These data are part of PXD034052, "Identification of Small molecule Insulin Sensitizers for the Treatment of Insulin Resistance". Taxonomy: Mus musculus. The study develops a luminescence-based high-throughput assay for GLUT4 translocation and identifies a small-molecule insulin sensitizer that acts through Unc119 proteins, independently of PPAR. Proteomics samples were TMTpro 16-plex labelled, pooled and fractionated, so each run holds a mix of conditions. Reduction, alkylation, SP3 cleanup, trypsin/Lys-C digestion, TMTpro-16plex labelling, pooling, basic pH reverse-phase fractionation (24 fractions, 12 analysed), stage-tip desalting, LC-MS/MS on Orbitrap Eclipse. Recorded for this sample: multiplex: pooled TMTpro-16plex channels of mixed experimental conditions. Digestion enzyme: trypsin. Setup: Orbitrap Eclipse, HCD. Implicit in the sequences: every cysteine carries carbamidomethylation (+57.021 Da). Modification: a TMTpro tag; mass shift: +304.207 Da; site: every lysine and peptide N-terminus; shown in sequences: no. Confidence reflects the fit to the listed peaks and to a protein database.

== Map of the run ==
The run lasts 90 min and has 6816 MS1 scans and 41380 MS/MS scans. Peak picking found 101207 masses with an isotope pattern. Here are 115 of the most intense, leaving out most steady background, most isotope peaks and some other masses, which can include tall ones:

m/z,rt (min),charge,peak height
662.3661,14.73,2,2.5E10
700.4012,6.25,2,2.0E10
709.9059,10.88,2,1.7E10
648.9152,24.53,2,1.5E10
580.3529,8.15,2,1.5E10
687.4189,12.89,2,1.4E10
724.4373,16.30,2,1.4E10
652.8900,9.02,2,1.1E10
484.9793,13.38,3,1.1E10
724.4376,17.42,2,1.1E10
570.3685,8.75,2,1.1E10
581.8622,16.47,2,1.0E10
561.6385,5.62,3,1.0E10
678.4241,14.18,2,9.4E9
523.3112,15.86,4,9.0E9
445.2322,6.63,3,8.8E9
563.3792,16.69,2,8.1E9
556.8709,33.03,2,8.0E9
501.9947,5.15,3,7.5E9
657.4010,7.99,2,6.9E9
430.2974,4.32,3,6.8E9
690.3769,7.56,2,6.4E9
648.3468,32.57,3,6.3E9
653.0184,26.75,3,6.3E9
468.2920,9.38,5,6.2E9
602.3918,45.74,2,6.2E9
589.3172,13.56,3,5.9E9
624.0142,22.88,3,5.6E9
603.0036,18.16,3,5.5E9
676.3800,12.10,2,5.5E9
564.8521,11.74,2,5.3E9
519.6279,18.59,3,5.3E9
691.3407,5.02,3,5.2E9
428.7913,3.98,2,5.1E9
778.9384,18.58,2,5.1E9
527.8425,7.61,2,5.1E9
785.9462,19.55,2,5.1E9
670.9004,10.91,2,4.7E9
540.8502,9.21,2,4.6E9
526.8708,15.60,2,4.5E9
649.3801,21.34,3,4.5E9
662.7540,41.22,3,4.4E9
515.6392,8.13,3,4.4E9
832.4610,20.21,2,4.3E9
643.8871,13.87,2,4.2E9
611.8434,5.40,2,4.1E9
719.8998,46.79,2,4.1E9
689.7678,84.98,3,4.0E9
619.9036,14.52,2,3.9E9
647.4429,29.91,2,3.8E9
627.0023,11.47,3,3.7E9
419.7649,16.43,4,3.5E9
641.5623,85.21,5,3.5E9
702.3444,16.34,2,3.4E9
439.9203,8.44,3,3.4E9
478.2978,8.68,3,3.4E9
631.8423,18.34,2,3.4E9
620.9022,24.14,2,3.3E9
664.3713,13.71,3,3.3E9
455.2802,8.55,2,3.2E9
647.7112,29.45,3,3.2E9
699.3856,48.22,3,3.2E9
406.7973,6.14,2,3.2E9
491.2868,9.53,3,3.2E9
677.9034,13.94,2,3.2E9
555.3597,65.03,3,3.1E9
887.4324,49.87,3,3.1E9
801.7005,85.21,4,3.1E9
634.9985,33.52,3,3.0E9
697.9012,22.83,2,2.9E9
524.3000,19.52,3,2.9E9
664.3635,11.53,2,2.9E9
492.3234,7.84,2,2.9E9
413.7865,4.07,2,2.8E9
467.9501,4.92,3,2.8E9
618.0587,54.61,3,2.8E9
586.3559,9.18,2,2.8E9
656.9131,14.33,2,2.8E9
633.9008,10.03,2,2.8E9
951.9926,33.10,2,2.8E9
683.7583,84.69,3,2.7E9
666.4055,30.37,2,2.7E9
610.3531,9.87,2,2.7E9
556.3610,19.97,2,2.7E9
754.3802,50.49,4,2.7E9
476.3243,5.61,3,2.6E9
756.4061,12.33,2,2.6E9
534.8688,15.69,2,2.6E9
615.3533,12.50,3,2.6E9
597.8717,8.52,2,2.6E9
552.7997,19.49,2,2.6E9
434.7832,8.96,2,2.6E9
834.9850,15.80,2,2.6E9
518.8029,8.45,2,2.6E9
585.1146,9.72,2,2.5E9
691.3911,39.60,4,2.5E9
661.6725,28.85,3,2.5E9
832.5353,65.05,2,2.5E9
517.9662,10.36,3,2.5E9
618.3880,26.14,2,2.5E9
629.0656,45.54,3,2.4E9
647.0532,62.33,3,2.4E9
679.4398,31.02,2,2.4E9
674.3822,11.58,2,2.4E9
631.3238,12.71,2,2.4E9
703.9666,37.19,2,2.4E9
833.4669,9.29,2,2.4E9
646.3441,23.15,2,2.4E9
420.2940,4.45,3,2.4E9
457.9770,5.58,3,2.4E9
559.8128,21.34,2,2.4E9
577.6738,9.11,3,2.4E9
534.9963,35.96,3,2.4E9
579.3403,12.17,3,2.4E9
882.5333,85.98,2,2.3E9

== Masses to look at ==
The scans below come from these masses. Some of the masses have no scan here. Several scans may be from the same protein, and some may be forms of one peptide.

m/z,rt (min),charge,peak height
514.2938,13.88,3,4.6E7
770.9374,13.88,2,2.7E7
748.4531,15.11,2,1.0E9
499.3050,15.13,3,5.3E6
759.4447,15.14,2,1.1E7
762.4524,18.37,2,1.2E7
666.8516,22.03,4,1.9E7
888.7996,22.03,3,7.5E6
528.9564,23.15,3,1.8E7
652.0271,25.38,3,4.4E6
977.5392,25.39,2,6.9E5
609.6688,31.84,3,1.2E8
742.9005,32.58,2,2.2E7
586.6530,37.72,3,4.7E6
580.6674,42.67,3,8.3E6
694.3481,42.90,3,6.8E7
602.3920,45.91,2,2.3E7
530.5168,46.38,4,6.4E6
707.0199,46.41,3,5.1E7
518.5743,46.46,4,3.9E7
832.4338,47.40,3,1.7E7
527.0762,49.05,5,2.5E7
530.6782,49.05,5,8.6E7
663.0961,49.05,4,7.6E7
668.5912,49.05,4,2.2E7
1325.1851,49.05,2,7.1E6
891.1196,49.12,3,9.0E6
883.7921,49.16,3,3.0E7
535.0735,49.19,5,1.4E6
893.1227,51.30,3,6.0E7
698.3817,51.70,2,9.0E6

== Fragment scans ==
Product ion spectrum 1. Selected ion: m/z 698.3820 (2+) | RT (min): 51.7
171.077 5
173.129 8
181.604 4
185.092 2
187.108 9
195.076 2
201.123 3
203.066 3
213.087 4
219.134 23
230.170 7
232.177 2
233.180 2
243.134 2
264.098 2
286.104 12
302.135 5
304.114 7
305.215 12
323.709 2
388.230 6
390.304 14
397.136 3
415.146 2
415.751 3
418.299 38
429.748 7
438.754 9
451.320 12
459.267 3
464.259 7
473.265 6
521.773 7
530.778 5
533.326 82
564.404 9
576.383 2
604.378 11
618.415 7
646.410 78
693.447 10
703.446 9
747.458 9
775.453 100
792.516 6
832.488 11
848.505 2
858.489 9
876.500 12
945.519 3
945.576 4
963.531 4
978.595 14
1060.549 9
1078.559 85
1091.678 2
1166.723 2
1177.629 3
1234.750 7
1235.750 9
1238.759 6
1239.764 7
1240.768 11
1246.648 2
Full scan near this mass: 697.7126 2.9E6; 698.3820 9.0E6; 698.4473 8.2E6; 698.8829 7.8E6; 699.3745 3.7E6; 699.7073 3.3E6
Fragment assignments: int VS at 187.108, y2-H2O at 201.123, int SD at 203.066, y2 at 219.134, int IE at 243.134, int TSD-H2O at 286.104, int SDV at 302.135, int TSD at 304.114, tag ion at 305.215, a1 at 390.304, b1 at 418.299, b2 at 533.326, a3 at 618.415, b3 at 646.410, a4 at 747.458, b4 at 775.453, a5 at 848.505, b5-H2O at 858.489, b5 at 876.500, b6-H2O at 945.519, b6 at 963.531, b7-H2O at 1060.549, b7 at 1078.559, b8 at 1177.629, b9-H2O at 1246.648
Top candidate: LDIETSDVSL
Posterior probability: 99%

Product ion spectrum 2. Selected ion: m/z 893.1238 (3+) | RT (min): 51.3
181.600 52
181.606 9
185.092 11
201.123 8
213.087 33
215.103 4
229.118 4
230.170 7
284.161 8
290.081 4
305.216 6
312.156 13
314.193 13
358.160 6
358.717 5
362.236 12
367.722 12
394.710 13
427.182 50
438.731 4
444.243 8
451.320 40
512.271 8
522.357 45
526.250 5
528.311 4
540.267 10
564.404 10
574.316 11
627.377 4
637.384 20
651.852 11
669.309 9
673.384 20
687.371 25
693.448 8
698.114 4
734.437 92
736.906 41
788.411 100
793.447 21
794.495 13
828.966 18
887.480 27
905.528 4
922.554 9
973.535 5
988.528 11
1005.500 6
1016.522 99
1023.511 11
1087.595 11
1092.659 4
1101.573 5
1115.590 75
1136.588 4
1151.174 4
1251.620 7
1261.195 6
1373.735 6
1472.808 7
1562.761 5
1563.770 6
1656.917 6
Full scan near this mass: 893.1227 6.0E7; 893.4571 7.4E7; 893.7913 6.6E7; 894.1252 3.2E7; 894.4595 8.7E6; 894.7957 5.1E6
Fragment assignments: int PS(fo)-CO at 185.092, int VE-CO at 201.123, int PS(fo) at 213.087, int S(fo)V at 215.103, int VE at 229.118, int EC at 290.081, tag ion at 305.216, int PS(fo)V at 312.156, int DLE at 358.160, y4-H2O(2+) at 358.717, b1 at 362.236, y4(2+) at 367.722, int PS(fo)VD at 427.182, y5-H2O(2+) at 438.731, y1 at 451.320, y2 at 522.357, int PS(fo)VDV at 526.250, int PDVDL at 540.267, b3 at 574.316, y3 at 637.384, int PDVDLE at 669.309, b4 at 673.384, y4 at 734.437, b5 at 788.411, b6 at 887.480, a7 at 988.528, y6-H2O at 1005.500, b7 at 1016.522, y6 at 1023.511, a8 at 1087.595, b8 at 1115.590, y7 at 1136.588, y8 at 1251.620, y11 at 1562.761, y11 13C at 1563.770
Top candidate: GPS(fo)VDVEVPDVDLECPDAK
Posterior probability: 85%
Alternatives: another sequence or form (confidence 15%)

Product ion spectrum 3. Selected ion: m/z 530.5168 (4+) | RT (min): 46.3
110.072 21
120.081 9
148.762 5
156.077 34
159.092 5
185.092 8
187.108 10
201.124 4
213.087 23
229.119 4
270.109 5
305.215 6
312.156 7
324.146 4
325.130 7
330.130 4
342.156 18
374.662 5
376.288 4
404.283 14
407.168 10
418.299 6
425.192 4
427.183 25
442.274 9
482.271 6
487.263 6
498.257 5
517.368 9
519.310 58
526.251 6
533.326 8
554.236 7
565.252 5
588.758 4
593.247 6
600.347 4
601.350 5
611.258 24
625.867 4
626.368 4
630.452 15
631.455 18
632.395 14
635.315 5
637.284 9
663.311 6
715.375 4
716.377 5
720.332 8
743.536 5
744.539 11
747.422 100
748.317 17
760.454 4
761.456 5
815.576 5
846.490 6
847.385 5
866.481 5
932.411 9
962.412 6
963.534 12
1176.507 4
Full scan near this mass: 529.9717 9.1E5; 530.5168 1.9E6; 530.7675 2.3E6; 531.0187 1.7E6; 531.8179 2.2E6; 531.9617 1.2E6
Fragment assignments: imm(H) at 110.072, y1 at 156.077, imm(W) at 159.092, int PD-CO at 185.092, int DI-CO at 201.124, int PD at 213.087, int DI at 229.119, int GPD at 270.109, tag ion at 305.215, int DVP at 312.156, y2-H2O at 324.146, int DVD at 330.130, y2 at 342.156, y6(2+) at 374.662, a1 at 376.288, b1 at 404.283, int HGPD at 407.168, y11(3+) at 425.192, int DVPD at 427.183, b2 at 519.310, int PDVDV at 526.251, y4 at 554.236, y10(2+) at 588.758, y5-H2O at 593.247, y5 at 611.258, b3 at 632.395, y11(2+) at 637.284, int PDVDVH at 663.311, b4 at 747.422, y6 at 748.317, b5 at 846.490, y7 at 847.385, y8 at 962.412, y10 at 1176.507
Top candidate: VDIDVPDVDVHGPDWH
Posterior probability: 99%

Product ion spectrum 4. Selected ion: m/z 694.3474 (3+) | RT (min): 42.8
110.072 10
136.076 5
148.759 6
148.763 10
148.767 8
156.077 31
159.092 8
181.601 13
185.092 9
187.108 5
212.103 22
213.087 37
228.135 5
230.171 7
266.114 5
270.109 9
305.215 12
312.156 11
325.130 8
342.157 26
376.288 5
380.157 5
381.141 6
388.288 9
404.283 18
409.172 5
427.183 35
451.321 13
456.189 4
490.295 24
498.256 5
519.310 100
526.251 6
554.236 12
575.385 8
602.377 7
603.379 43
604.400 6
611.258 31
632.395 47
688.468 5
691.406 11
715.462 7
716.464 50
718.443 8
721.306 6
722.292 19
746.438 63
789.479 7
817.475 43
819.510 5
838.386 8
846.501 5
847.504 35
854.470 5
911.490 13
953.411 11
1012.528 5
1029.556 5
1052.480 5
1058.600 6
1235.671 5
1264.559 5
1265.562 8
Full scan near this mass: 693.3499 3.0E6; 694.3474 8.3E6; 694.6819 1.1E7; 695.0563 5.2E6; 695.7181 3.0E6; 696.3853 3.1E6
Fragment assignments: imm(H) at 110.072, y1 at 156.077, imm(W) at 159.092, int PD-CO at 185.092, int PD at 213.087, int IN at 228.135, int GPD at 270.109, tag ion at 305.215, int PDV at 312.156, y2 at 342.157, a1 at 376.288, b1 at 404.283, int PDVD at 427.183, int GPDW at 456.189, b2 at 519.310, int PDVDV at 526.251, y4 at 554.236, a3 at 604.400, y5 at 611.258, b3 at 632.395, a4 at 718.443, y6-H2O at 721.306, y6-NH3 at 722.292, b4 at 746.438, a5 at 789.479, b5 at 817.475, y7 at 838.386, y8 at 953.411, b7-NH3 at 1012.528, b7 at 1029.556, y9 at 1052.480, y11 at 1264.559
Top candidate: VDINAPDVDVQGPDWH
Posterior probability: 99%

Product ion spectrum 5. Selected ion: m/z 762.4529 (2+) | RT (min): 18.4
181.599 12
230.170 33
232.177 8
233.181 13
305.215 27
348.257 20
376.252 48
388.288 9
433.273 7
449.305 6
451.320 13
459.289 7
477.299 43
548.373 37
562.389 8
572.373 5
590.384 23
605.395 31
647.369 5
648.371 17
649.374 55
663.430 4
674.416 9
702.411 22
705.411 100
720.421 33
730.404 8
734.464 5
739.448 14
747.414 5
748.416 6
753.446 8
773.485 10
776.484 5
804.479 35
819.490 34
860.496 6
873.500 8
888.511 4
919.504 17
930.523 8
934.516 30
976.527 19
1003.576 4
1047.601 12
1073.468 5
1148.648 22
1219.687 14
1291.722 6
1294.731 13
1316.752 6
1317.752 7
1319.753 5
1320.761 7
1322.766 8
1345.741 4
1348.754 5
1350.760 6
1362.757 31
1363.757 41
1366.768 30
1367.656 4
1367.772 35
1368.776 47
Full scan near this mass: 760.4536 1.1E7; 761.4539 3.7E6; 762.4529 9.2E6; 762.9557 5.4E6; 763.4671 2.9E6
Fragment assignments: tag ion at 305.215, a1 at 348.257, b1 at 376.252, a2 at 449.305, y1 at 451.320, b2-H2O at 459.289, b2 at 477.299, y2 at 548.373, a3 at 562.389, b3-H2O at 572.373, b3 at 590.384, y3 at 605.395, y4-H2O at 702.411, b4 at 705.411, y4 at 720.421, precursor-H2O(2+) at 753.446, a5 at 776.484, b5 at 804.479, y5 at 819.490, b6 at 919.504, y6 at 934.516, b7 at 976.527, y7 at 1047.601, y8 at 1148.648
Top candidate: ATIDVS(fo)GPK
Posterior probability: 90%

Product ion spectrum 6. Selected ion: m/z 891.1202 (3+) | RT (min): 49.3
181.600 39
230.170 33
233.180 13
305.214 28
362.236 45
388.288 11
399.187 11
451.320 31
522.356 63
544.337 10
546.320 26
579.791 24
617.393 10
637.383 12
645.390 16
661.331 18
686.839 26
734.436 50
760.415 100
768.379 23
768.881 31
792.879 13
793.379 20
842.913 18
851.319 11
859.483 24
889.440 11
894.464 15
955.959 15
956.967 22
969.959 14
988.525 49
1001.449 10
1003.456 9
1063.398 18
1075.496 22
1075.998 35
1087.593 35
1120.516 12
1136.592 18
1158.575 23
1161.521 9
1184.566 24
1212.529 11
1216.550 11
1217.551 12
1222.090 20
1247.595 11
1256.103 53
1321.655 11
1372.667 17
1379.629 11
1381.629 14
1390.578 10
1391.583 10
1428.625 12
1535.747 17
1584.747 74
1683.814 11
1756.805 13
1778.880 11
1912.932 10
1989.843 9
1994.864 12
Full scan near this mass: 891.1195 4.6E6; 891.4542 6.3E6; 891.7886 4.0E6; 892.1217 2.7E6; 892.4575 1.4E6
Relative to scan 2, this peptide measures about 6.01 Da lighter. Recurring here: that scan's b1, y1, y2, y3, y4 and y7.
Fragment assignments: tag ion at 305.214, b1 at 362.236, int PSVD at 399.187, y1 at 451.320, y2 at 522.356, b3 at 546.320, a4 at 617.393, y3 at 637.383, b4 at 645.390, y4 at 734.436, b5 at 760.415, y11(2+) at 792.879, y11(2+) 13C at 793.379, b6 at 859.483, y5 at 894.464, b7 at 988.525, b8 at 1087.593, y7 at 1136.592, b10 at 1321.655, b12 at 1535.747, y11 at 1584.747, y12 at 1683.814
Top candidate: GPSVDVEVPDVDLECPDAK and a sodium ion in place of a proton (+21.982 Da), position not fixed by the fragments
Posterior probability: 90%

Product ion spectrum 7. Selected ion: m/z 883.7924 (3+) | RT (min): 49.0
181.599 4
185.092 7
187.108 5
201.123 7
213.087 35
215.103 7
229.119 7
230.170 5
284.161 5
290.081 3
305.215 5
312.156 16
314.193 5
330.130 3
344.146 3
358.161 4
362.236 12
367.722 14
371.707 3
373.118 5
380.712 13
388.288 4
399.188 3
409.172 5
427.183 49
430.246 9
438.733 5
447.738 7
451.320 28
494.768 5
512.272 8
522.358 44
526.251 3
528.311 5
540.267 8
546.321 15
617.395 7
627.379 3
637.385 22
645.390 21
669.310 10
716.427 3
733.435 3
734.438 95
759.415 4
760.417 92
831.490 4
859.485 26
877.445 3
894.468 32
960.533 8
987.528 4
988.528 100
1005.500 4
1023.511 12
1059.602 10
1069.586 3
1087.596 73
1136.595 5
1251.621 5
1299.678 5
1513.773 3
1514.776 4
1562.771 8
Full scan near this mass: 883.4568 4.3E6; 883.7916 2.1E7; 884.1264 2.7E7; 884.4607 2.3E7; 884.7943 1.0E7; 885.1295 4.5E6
Compared with scan 6, this peptide measures about 21.98 Da lighter. The peaks in common include that scan's b7, b8, y1, y2, y3, y4, y5 and y7. Moved by the same mass: scan 6's b10 to 1299.678, b12 to 1513.773, y11 to 1562.771.
Fragment assignments: int PS at 185.092, int SV at 187.108, int VE-CO at 201.123, int PD at 213.087, int VD at 215.103, int VE at 229.119, int PSV at 284.161, int EC at 290.081, tag ion at 305.215, int VPD at 312.156, int DVD at 330.130, int DVE at 344.146, int DLE at 358.161, b1 at 362.236, y4(2+) at 367.722, int CPD at 373.118, int PSVD at 399.188, int PDVD at 427.183, y5-H2O(2+) at 438.733, y5(2+) at 447.738, y1 at 451.320, y2 at 522.358, b3-H2O at 528.311, int PDVDL at 540.267, b3 at 546.321, a4 at 617.395, b4-H2O at 627.379, y3 at 637.385, b4 at 645.390, int PDVDLE at 669.310, y4-H2O at 716.427, y4 at 734.438, b5 at 760.417, a6 at 831.490, b6 at 859.485, y5-NH3 at 877.445, y5 at 894.468, a7 at 960.533, b7 at 988.528, y6-H2O at 1005.500, y6 at 1023.511, a8 at 1059.602, b8-H2O at 1069.586, b8 at 1087.596, y7 at 1136.595, y8 at 1251.621, b10 at 1299.678, b12 at 1513.773, b12 13C at 1514.776, y11 at 1562.771
Top candidate: GPSVDVEVPDVDLECPDAK
Posterior probability: 99%

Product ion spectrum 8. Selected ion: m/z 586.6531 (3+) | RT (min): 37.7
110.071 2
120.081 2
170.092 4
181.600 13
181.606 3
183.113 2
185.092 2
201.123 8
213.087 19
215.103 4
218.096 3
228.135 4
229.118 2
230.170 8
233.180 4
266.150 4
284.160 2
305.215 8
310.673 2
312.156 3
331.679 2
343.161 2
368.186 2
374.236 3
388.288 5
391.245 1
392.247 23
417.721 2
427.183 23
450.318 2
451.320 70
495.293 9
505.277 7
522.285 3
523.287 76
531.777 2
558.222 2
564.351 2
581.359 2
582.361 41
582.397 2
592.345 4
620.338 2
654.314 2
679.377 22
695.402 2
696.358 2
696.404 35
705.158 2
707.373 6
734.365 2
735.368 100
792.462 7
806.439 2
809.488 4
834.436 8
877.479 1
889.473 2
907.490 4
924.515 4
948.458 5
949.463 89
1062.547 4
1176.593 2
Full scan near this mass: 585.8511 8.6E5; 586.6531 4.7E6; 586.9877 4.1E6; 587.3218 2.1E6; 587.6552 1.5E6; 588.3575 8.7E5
Fragment assignments: int PD-CO at 185.092, int DL-CO at 201.123, int PD at 213.087, int DV at 215.103, int LN at 228.135, int DL at 229.118, tag ion at 305.215, int PDV at 312.156, int DLN at 343.161, b1 at 392.247, int PDVD at 427.183, y1 at 451.320, a2 at 495.293, b2-H2O at 505.277, b2 at 523.287, y2-H2O at 564.351, y2 at 582.361, a3 at 592.345, b3 at 620.338, int PDVDLN at 654.314, y3-NH3 at 679.377, y3 at 696.404, a4 at 707.373, b4 at 735.368, y4-NH3 at 792.462, a5 at 806.439, y4 at 809.488, b5 at 834.436, y5-NH3 at 907.490, y5 at 924.515, b6 at 949.463, b7 at 1062.547, b8 at 1176.593
Top candidate: SMPDVDLNMK
Posterior probability: 99%

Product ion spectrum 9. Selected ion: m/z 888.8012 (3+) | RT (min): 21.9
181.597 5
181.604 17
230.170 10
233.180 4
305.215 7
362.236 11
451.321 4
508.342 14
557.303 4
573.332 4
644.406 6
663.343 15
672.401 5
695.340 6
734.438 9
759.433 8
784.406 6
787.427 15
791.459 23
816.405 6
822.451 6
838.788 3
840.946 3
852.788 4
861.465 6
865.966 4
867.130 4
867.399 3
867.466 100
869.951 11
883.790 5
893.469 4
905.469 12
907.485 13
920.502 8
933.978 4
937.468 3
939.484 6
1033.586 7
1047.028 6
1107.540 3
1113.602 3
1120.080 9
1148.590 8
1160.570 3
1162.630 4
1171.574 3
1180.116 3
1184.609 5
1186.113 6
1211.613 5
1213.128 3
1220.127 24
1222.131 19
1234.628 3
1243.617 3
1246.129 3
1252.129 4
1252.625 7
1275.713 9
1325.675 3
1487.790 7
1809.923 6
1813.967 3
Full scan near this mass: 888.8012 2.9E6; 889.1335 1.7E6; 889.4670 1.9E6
Fragment assignments: tag ion at 305.215, b1 at 362.236, y1 at 451.321, y2 at 508.342, b3 at 573.332, a4 at 644.406, b4 at 672.401, b10(2+) at 695.340, y4 at 734.438, a5 at 759.433, b5 at 787.427, y5 at 791.459, b12(2+) at 816.405, y12(2+) at 822.451, y13(2+) at 865.966, precursor-CH4SO(3+) at 867.466, y14-CH4SO(2+) at 907.485, y6 at 920.502, b14(2+) at 937.468, y14(2+) at 939.484, y7 at 1033.586, b18(2+) at 1107.540, b8-CH4SO at 1113.602, b8-NH3 at 1160.570, y8 at 1162.630, y9 at 1275.713, b10-CH4SO at 1325.675, y11 at 1487.790, b14-CH4SO at 1809.923, y14-CH4SO at 1813.967
Top candidate: GPNVDM(ox)SRPDIEIEGPEGK
Posterior probability: 99%

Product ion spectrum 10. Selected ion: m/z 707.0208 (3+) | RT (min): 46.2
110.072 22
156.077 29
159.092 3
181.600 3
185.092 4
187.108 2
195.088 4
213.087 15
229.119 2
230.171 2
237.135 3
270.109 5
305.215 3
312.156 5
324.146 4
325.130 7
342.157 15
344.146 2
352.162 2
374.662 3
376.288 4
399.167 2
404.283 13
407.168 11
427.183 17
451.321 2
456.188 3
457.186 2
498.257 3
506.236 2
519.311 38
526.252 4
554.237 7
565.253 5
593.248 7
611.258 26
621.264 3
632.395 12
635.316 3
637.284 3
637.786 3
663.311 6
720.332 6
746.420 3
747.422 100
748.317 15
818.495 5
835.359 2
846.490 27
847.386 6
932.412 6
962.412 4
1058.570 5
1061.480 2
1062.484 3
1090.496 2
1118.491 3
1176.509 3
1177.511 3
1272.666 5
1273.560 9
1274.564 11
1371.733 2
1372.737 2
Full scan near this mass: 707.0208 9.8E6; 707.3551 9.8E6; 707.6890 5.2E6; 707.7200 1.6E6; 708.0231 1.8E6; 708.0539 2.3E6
The same neutral mass as scan 3, in a different charge state and at about the same time. Shared peaks include that scan's y4, y5, y6, y6(2+), y7, y8, y10 and y11(2+).
Fragment assignments: imm(H) at 110.072, y1 at 156.077, imm(W) at 159.092, int PD-CO at 185.092, int HG at 195.088, int PD at 213.087, int DI at 229.119, int VH at 237.135, int GPD at 270.109, tag ion at 305.215, int DVP at 312.156, y2-H2O at 324.146, y2 at 342.157, int DID at 344.146, int DVH at 352.162, y6(2+) at 374.662, a1 at 376.288, int PDW at 399.167, b1 at 404.283, int HGPD at 407.168, int DVPD at 427.183, int GPDW at 456.188, y3 at 457.186, b2 at 519.311, int PDVDV at 526.252, y4 at 554.237, y5-H2O at 593.248, y5 at 611.258, b3 at 632.395, y11(2+) at 637.284, y11(2+) 13C at 637.786, int PDVDVH at 663.311, b4 at 747.422, y6 at 748.317, a5 at 818.495, b5 at 846.490, y7 at 847.386, y8 at 962.412, b7 at 1058.570, y9 at 1061.480, y9 13C at 1062.484, y10 at 1176.509, y10 13C at 1177.511, b9 at 1272.666, y11 at 1273.560, y11 13C at 1274.564, b10 at 1371.733, b10 13C at 1372.737
Top candidate: VDIDVPDVDVHGPDWH
Posterior probability: 99%

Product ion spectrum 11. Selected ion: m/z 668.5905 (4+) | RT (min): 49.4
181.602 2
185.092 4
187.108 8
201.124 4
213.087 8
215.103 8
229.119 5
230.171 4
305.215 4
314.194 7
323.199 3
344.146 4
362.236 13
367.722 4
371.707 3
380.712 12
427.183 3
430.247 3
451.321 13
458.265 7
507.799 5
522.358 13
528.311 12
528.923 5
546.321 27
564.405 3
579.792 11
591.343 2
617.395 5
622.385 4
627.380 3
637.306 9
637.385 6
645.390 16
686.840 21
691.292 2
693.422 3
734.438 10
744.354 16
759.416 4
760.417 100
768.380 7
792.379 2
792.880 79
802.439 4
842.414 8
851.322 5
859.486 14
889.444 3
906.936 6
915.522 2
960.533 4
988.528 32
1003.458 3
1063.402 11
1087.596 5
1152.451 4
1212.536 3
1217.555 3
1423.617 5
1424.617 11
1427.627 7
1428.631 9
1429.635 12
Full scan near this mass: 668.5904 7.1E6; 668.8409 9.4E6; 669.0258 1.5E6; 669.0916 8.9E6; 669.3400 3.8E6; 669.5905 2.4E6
Same neutral mass as scan 6, at another charge and at about the same time. A modification may sit on another residue here, which would move the fragments between the two sites. Shared peaks include scan 6's b6, b7, b8, y1, y2, y3, y4 and y11(2+).
Fragment assignments: int PS at 185.092, int SV at 187.108, int VE-CO at 201.124, int PD at 213.087, int VD at 215.103, int VE at 229.119, tag ion at 305.215, int DVE at 344.146, b1 at 362.236, y4(2+) at 367.722, int PDVD at 427.183, y1 at 451.321, y2 at 522.358, b3-H2O at 528.311, b3 at 546.321, y7(2+) at 579.792, a4 at 617.395, b4-H2O at 627.380, y8(2+) at 637.306, y3 at 637.385, b4 at 645.390, y9(2+) at 686.840, int PDVDLE(na) at 691.292, y4 at 734.438, y10(2+) at 744.354, b5 at 760.417, y11(2+) at 792.880, y12(2+) at 842.414, b6 at 859.486, y13(2+) at 906.936, a7 at 960.533, b7 at 988.528, b8 at 1087.596
Top candidate: GPSVDVEVPDVDLECPDAK and a sodium ion in place of a proton (+21.982 Da), position not fixed by the fragments
Posterior probability: 90%

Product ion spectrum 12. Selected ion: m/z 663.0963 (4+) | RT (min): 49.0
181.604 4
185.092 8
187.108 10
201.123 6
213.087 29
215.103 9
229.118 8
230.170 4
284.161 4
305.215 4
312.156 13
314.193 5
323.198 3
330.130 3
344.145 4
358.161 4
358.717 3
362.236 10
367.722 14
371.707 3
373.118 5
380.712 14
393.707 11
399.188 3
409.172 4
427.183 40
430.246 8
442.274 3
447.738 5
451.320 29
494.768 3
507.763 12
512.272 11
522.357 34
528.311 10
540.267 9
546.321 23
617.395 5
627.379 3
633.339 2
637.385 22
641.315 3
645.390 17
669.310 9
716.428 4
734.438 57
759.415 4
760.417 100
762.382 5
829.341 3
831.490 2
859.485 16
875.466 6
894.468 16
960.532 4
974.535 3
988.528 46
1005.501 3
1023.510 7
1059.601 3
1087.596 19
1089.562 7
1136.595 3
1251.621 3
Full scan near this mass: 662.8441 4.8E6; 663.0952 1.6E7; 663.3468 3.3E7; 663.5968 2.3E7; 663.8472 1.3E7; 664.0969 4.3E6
The same neutral mass as scan 7, at another charge and at about the same time. The peaks in common include that scan's y3, y4, y4(2+), y5, y5(2+), y6, y7 and y8.
Fragment assignments: int PS at 185.092, int SV at 187.108, int VE-CO at 201.123, int PD at 213.087, int VD at 215.103, int VE at 229.118, int PSV at 284.161, tag ion at 305.215, int VPD at 312.156, int DVD at 330.130, int DVE at 344.145, int DLE at 358.161, y4-H2O(2+) at 358.717, b1 at 362.236, y4(2+) at 367.722, int CPD at 373.118, int PSVD at 399.188, int PDVD at 427.183, y5(2+) at 447.738, y1 at 451.320, y2 at 522.357, b3-H2O at 528.311, int PDVDL at 540.267, b3 at 546.321, a4 at 617.395, b4-H2O at 627.379, y3 at 637.385, b4 at 645.390, int PDVDLE at 669.310, y4-H2O at 716.428, y4 at 734.438, b5 at 760.417, a6 at 831.490, b6 at 859.485, y5 at 894.468, a7 at 960.532, b7 at 988.528, y6-H2O at 1005.501, y6 at 1023.510, a8 at 1059.601, b8 at 1087.596, y7 at 1136.595, y8 at 1251.621
Top candidate: GPSVDVEVPDVDLECPDAK
Posterior probability: 99%

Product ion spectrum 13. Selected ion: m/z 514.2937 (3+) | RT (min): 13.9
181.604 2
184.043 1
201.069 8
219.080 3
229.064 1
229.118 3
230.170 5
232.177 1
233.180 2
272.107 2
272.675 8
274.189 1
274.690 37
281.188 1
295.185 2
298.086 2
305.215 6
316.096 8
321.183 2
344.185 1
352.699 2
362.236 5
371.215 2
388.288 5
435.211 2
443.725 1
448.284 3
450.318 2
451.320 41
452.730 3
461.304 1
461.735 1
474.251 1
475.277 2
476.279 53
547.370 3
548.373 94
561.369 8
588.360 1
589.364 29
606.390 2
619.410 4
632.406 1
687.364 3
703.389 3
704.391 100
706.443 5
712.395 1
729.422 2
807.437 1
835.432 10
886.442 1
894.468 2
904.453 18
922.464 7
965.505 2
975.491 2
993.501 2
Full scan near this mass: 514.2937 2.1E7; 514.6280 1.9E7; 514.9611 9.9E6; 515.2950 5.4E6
Fragment assignments: int MS-H2O at 201.069, int MS at 219.080, int LD at 229.118, y2(2+) at 274.690, tag ion at 305.215, b1 at 362.236, a2 at 448.284, y1 at 451.320, b2 at 476.279, y2 at 548.373, a3 at 561.369, b3 at 589.364, y3 at 619.410, b4-NH3 at 687.364, b4 at 704.391, y4 at 706.443, a5 at 807.437, b5 at 835.432, a6 at 894.468, b6-H2O at 904.453, b6 at 922.464, a7 at 965.505, b7-H2O at 975.491, b7 at 993.501
Top candidate: GNLDMSAPK
Posterior probability: 99%

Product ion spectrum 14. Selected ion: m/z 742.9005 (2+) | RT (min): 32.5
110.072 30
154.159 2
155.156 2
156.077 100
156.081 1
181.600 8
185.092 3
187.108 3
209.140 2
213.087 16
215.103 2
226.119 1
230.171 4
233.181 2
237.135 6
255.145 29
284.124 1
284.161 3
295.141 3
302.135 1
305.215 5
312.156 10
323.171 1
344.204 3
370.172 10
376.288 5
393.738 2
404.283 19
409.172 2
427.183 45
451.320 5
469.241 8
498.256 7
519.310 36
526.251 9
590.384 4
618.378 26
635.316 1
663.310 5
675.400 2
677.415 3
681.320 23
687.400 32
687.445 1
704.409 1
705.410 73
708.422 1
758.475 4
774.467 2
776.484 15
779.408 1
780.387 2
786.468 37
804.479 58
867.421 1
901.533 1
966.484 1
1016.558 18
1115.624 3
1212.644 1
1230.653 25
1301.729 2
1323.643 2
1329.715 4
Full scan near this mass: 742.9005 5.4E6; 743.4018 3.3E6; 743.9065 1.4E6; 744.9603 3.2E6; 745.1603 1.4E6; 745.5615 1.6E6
Fragment assignments: imm(H) at 110.072, y1 at 156.077, int PD-CO at 185.092, int VS at 187.108, int PD at 213.087, int DV at 215.103, y2-H2O at 237.135, y2 at 255.145, int DVS-H2O at 284.124, int SVP at 284.161, int DVS at 302.135, tag ion at 305.215, int VPD at 312.156, y3 at 370.172, a1 at 376.288, b1 at 404.283, int PDVD at 427.183, y4 at 469.241, b2 at 519.310, int PDVDV at 526.251, a3 at 590.384, b3 at 618.378, y6-H2O at 663.310, a4 at 677.415, y6 at 681.320, b4-H2O at 687.400, b4 at 705.410, a5 at 776.484, y7 at 780.387, b5-H2O at 786.468, b5 at 804.479, y8 at 867.421, b6 at 901.533, y9 at 966.484, b7 at 1016.558, b8 at 1115.624, b9-H2O at 1212.644, b9 at 1230.653, a10 at 1301.729, b10 at 1329.715
Top candidate: VDVSVPDVDVH
Posterior probability: 99%

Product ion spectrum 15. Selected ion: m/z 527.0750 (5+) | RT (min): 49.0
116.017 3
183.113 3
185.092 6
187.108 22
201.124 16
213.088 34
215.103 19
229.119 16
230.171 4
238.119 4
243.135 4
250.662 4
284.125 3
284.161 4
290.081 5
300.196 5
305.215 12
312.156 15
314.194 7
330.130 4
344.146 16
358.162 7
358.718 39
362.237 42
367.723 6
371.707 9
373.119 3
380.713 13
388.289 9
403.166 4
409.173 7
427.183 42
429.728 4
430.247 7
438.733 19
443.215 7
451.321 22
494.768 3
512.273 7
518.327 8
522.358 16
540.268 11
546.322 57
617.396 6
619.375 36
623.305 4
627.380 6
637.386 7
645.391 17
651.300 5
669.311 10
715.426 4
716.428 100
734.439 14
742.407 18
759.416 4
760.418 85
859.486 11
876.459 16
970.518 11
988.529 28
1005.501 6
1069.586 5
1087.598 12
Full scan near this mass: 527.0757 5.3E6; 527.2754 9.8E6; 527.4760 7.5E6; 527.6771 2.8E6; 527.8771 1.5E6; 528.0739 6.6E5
Fragment assignments: no ion series assigned
Top candidate: not identified

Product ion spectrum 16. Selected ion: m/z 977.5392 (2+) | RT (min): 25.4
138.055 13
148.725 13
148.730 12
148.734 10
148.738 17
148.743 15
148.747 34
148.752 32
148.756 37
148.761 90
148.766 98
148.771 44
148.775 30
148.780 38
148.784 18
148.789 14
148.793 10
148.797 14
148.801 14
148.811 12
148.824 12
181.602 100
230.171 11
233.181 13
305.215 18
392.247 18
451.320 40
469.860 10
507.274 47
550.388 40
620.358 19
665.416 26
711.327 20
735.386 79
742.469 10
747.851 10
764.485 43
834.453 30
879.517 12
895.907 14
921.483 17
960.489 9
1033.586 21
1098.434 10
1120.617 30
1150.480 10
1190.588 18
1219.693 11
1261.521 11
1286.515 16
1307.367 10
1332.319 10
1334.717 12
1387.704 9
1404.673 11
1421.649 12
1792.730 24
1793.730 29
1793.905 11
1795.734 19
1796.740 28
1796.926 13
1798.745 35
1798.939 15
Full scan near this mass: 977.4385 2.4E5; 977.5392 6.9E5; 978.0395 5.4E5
Fragment assignments: tag ion at 305.215, b1 at 392.247, y1 at 451.320, b2 at 507.274, y2 at 550.388, b3 at 620.358, y3 at 665.416, b4 at 735.386, y4 at 764.485, b5 at 834.453, y5 at 879.517, b6 at 921.483, b7-H2O at 960.489, y7 at 1033.586, y8 at 1120.617, b9 at 1190.588, y9 at 1219.693, y10 at 1334.717, b11 at 1404.673
Top candidate: SDIDVSGPN(deam)VDVK
Posterior probability: 99%

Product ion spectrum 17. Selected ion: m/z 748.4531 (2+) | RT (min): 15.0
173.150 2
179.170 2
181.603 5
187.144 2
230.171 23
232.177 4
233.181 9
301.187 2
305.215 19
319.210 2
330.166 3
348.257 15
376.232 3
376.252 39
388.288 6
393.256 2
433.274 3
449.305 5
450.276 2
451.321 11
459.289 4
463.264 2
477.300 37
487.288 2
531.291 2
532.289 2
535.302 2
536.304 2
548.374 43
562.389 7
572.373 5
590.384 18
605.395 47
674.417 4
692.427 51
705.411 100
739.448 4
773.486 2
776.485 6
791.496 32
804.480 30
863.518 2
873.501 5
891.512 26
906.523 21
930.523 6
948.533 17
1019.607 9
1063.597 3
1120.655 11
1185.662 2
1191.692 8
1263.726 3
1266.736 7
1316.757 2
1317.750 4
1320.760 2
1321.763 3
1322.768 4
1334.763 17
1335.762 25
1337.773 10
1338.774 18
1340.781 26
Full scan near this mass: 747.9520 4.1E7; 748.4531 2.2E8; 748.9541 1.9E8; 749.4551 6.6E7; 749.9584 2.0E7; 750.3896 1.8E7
Compared with scan 5, this peptide measures about 28.00 Da lighter. Shared peaks include that scan's b1, b2, b3, b4, b5, y1, y2 and y3. Moved by the same mass: scan 5's b6 to 891.512, b7 to 948.533, y4 to 692.427, y5 to 791.496, y6 to 906.523.
Fragment assignments: tag ion at 305.215, int TID at 330.166, a1 at 348.257, b1 at 376.252, a2 at 449.305, y1 at 451.321, b2-H2O at 459.289, b2 at 477.300, y2 at 548.374, a3 at 562.389, b3-H2O at 572.373, b3 at 590.384, y3 at 605.395, y4-H2O at 674.417, y4 at 692.427, b4 at 705.411, precursor-H2O(2+) at 739.448, y5-H2O at 773.486, a5 at 776.485, y5 at 791.496, b5 at 804.480, a6 at 863.518, b6-H2O at 873.501, b6 at 891.512, y6 at 906.523, b7-H2O at 930.523, b7 at 948.533, y7 at 1019.607, y8 at 1120.655
Top candidate: ATIDVSGPK
Posterior probability: 99%

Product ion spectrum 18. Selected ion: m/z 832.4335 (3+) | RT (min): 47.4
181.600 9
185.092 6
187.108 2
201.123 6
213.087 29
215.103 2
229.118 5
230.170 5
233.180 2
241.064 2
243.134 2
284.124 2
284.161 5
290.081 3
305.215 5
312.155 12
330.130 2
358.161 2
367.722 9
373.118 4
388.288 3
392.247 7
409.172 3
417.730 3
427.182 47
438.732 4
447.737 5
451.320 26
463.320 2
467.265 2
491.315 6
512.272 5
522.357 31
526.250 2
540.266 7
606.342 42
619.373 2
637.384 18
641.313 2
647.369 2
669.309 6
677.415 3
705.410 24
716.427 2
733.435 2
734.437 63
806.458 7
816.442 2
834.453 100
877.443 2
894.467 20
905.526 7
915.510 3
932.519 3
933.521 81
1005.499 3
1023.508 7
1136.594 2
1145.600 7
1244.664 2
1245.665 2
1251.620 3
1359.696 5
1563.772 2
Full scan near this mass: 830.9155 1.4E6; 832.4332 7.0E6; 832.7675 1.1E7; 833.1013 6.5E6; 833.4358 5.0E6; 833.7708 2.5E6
Compared with scan 7, this peptide measures about 154.08 Da lighter. Recurring here: that scan's y3, y4, y4(2+), y5, y5(2+), y6, y7 and y8. Moved by the same mass: that scan's b3 to 392.247 (b1 here), b4 to 491.315 (b2 here), b5 to 606.342 (b3 here), b6 to 705.410 (b4 here), b7 to 834.453 (b5 here).
Fragment assignments: int PD-CO at 185.092, int VD-CO at 187.108, int VE-CO at 201.123, int PD at 213.087, int VD at 215.103, int VE at 229.118, int LE at 243.134, int PDA at 284.124, int EC at 290.081, tag ion at 305.215, int VPD at 312.155, int DVD at 330.130, int DLE at 358.161, y4(2+) at 367.722, int CPD at 373.118, b1 at 392.247, int PDVD at 427.182, y5-H2O(2+) at 438.732, y5(2+) at 447.737, y1 at 451.320, a2 at 463.320, b2 at 491.315, y2 at 522.357, int PDVDL at 540.266, b3 at 606.342, y3-H2O at 619.373, y3 at 637.384, int PDVDLE at 669.309, a4 at 677.415, b4 at 705.410, y4-H2O at 716.427, y4 at 734.437, a5 at 806.458, b5-H2O at 816.442, b5 at 834.453, y5-NH3 at 877.443, y5 at 894.467, a6 at 905.526, b6-H2O at 915.510, b6 at 933.521, y6-H2O at 1005.499, y6 at 1023.508, y7 at 1136.594, b8 at 1145.600, b9 at 1244.664, b9 13C at 1245.665, y8 at 1251.620, b10 at 1359.696
Top candidate: SVDVEVPDVDLECPDAK
Posterior probability: 99%

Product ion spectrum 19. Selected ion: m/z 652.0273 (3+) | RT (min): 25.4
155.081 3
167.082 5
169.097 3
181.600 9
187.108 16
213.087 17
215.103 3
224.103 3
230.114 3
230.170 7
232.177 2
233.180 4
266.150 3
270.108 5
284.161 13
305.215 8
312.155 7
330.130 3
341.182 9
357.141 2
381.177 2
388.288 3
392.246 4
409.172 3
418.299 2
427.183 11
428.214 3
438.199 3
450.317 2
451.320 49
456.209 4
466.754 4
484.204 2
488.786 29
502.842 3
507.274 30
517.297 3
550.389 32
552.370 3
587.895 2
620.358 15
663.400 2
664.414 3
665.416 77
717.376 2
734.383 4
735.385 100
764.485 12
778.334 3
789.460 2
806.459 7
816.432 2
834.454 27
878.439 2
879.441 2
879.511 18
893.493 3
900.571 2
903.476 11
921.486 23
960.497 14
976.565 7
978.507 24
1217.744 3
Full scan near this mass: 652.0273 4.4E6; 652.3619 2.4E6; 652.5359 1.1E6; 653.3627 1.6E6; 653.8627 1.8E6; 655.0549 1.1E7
Same neutral mass as scan 16, at another charge and at about the same time. Recurring here: scan 16's b4, b5, b6, y1, y2, y3, y4 and y5.
Fragment assignments: int GP at 155.081, int VS-H2O at 169.097, int VS at 187.108, int PN(deam) at 213.087, int DV at 215.103, int GPN(deam) at 270.108, tag ion at 305.215, int PN(deam)V at 312.155, int N(deam)VD at 330.130, int VSGP at 341.182, int SGPN(deam) at 357.141, b1 at 392.246, int PN(deam)VD at 427.183, y1 at 451.320, y6(2+) at 488.786, b2 at 507.274, y7(2+) at 517.297, y2 at 550.389, b3 at 620.358, y3 at 665.416, b4-H2O at 717.376, b4 at 735.385, y4 at 764.485, a5 at 806.459, b5 at 834.454, y5 at 879.511, a6 at 893.493, b6-H2O at 903.476, b6 at 921.486, b7-H2O at 960.497, y6 at 976.565, b7 at 978.507
Top candidate: SDIDVSGPN(deam)VDVK
Posterior probability: 99%

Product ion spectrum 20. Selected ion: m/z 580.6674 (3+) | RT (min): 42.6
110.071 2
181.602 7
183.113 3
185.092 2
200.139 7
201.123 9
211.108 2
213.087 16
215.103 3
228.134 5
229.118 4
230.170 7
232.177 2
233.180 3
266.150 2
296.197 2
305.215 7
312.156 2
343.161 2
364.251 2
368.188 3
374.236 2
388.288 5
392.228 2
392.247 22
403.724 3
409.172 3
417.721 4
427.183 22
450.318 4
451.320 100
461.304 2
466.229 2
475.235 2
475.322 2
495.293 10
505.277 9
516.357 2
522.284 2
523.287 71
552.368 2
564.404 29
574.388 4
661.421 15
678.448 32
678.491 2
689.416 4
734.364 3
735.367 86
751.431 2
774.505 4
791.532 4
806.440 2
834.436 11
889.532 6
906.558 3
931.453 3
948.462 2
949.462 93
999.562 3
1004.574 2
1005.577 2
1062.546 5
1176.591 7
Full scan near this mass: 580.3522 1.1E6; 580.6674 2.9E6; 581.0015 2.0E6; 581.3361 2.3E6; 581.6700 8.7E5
Fragment assignments: int PD-CO at 185.092, int LN-CO at 200.139, int DL-CO at 201.123, int PD at 213.087, int DV at 215.103, int LN at 228.134, int DL at 229.118, tag ion at 305.215, int PDV at 312.156, int DLN at 343.161, a1 at 364.251, b1 at 392.247, int PDVD at 427.183, y1 at 451.320, a2 at 495.293, b2-H2O at 505.277, b2 at 523.287, y2 at 564.404, y3-NH3 at 661.421, y3 at 678.448, b4 at 735.367, y4-NH3 at 774.505, y4 at 791.532, a5 at 806.440, b5 at 834.436, y5-NH3 at 889.532, y5 at 906.558, b6-H2O at 931.453, b6 at 949.462, b7 at 1062.546, b8 at 1176.591
Top candidate: SMPDVDLNIK
Posterior probability: 99%

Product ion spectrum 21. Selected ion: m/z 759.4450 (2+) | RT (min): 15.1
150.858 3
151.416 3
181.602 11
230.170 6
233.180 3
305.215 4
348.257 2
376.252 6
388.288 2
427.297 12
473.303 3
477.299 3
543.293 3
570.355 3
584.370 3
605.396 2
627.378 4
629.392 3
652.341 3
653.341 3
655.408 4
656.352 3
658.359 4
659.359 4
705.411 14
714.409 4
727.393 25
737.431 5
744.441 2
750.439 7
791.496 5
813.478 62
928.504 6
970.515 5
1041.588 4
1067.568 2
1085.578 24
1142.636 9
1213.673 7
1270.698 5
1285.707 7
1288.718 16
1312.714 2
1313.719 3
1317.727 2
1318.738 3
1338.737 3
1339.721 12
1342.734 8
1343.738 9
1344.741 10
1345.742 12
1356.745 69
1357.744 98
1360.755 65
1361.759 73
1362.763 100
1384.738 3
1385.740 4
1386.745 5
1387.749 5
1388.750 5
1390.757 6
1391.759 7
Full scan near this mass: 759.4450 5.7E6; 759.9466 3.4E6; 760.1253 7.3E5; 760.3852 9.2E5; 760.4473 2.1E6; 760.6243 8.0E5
Fragment assignments: tag ion at 305.215, a1 at 348.257, b1 at 376.252, b2 at 477.299, y3 at 605.396, b4 at 727.393, precursor-H2O(2+) at 750.439, y5 at 791.496, y6 at 928.504, b7 at 970.515, y7 at 1041.588, b8 at 1067.568, y8 at 1142.636
Top candidate: ATIDVSGPK + a sodium ion in place of a proton (+21.982 Da) (site open)
Posterior probability: 40%
Alternatives: another sequence or form (confidence 60%)

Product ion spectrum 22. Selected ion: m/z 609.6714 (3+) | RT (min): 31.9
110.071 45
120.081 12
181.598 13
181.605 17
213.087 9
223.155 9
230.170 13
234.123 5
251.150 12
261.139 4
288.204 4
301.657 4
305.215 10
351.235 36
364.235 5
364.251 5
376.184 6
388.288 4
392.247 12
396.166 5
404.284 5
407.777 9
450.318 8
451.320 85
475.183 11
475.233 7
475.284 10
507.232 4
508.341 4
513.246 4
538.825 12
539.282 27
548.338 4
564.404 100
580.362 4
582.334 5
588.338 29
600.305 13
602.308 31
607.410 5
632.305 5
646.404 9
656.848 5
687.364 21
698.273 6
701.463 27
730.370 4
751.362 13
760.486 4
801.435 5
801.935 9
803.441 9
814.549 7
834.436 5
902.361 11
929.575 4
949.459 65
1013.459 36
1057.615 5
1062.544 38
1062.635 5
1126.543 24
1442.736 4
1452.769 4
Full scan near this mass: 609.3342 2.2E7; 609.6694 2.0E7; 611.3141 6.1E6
Fragment assignments: imm(H) at 110.071, imm(F) at 120.081, int PD at 213.087, int LH-CO at 223.155, int LH at 251.150, tag ion at 305.215, y3(2+) at 351.235, int LHL at 364.235, a1 at 364.251, int FDL at 376.184, b1 at 392.247, y4(2+) at 407.777, y1 at 451.320, int PDFD at 475.183, b2-CH4SO at 475.284, int FDLH at 513.246, y6(2+) at 538.825, b2 at 539.282, y2 at 564.404, precursor-CH4SO(3+) at 588.338, b8(2+) at 632.305, b4-CH4SO at 687.364, y3 at 701.463, b4 at 751.362, y4 at 814.549, b5-CH4SO at 834.436, y5 at 929.575, b6-CH4SO at 949.459, b6 at 1013.459, b7-CH4SO at 1062.544, b7 at 1126.543
Top candidate: SM(ox)PDFDLHLK
Posterior probability: 99%

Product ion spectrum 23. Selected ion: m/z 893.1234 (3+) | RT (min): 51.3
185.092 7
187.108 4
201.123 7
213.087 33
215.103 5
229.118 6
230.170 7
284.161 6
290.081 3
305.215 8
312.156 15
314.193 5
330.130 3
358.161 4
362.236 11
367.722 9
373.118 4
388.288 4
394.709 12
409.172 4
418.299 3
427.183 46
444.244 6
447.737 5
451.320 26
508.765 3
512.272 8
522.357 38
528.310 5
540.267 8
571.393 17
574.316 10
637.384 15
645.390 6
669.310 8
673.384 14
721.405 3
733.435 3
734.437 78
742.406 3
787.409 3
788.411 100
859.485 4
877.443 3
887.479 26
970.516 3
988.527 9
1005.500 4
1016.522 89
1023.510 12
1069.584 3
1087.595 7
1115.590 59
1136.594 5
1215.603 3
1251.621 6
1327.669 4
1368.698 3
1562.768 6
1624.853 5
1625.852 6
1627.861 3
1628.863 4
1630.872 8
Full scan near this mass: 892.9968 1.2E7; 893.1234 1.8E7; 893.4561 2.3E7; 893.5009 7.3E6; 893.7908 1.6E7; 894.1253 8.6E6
Same precursor as scan 2 and at about the same time. The peaks in common include that scan's y2, y3, y4, y4(2+), y6, y7, y8 and y11.
Fragment assignments: int PS(fo)-CO at 185.092, int S(fo)V-CO at 187.108, int VE-CO at 201.123, int PS(fo) at 213.087, int S(fo)V at 215.103, int VE at 229.118, int EC at 290.081, tag ion at 305.215, int PS(fo)V at 312.156, int S(fo)VD at 330.130, int DLE at 358.161, b1 at 362.236, y4(2+) at 367.722, int CPD at 373.118, int PS(fo)VD at 427.183, y5(2+) at 447.737, y1 at 451.320, y2 at 522.357, int PDVDL at 540.267, b3 at 574.316, y3 at 637.384, a4 at 645.390, int PDVDLE at 669.310, b4 at 673.384, y4 at 734.437, b5 at 788.411, a6 at 859.485, y5-NH3 at 877.443, b6 at 887.479, a7 at 988.527, y6-H2O at 1005.500, b7 at 1016.522, y6 at 1023.510, a8 at 1087.595, b8 at 1115.590, y7 at 1136.594, y8 at 1251.621, b10 at 1327.669, y11 at 1562.768
Top candidate: GPS(fo)VDVEVPDVDLECPDAK
Posterior probability: 85%
Alternatives: another sequence or form (confidence 15%)

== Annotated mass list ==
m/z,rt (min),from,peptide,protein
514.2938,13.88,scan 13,GNLDMSAPK,Ahnak
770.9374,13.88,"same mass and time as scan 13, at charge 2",GNLDMSAPK,Ahnak
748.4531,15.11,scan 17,ATIDVSGPK,Ahnak
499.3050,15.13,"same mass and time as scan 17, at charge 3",ATIDVSGPK,Ahnak
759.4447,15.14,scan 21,"ATIDVSGPK, carrying a sodium ion in place of a proton (+21.982 Da) at an undetermined site (only a guess)","Ahnak, if the peptide is right"
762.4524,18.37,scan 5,ATIDVS(fo)GPK,Ahnak
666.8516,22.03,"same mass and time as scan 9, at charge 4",GPNVDM(ox)SRPDIEIEGPEGK,Ahnak
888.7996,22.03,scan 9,GPNVDM(ox)SRPDIEIEGPEGK,Ahnak
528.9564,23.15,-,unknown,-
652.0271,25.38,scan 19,SDIDVSGPN(deam)VDVK,Ahnak
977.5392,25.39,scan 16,SDIDVSGPN(deam)VDVK,Ahnak
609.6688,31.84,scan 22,SM(ox)PDFDLHLK,Ahnak
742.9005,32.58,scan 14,VDVSVPDVDVH,Ahnak
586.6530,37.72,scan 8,SMPDVDLNMK,Ahnak
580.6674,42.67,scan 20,SMPDVDLNIK,Ahnak
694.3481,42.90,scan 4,VDINAPDVDVQGPDWH,Ahnak
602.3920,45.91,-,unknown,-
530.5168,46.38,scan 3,VDIDVPDVDVHGPDWH,Ahnak
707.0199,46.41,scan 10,VDIDVPDVDVHGPDWH,Ahnak
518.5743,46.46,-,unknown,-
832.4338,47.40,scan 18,SVDVEVPDVDLECPDAK,Ahnak
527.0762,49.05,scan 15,unknown,-
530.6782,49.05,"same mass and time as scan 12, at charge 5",GPSVDVEVPDVDLECPDAK,Ahnak
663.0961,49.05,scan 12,GPSVDVEVPDVDLECPDAK,Ahnak
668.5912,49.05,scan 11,"GPSVDVEVPDVDLECPDAK and a sodium ion in place of a proton (+21.982 Da), position not fixed by the fragments",Ahnak
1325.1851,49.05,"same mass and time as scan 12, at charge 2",GPSVDVEVPDVDLECPDAK,Ahnak
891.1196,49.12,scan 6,GPSVDVEVPDVDLECPDAK + a sodium ion in place of a proton (+21.982 Da) (site open),Ahnak
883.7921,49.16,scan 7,GPSVDVEVPDVDLECPDAK,Ahnak
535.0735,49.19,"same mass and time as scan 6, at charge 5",GPSVDVEVPDVDLECPDAK with a sodium ion in place of a proton (+21.982 Da); the site is not settled,Ahnak
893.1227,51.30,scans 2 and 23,GPS(fo)VDVEVPDVDLECPDAK,Ahnak
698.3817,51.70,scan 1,LDIETSDVSL,Ahnak

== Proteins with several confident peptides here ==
- Scans 1, 2, 3, 4, 5, 6, 7, 8, 9, 10, 11, 12, 13, 14, 16, 17, 18, 19, 20, 22 and 23: 13 peptides of AHNAK nucleoprotein (Ahnak, E9Q616). These scans cover residues 903-915, 979-989, 1082-1090, 1152-1170, 1195-1204, 1447-1456, 1998-2016, 2401-2419, 2438-2447, 2478-2493 and 2606-2621 of its 5656 residues. Scan 21 may belong here too.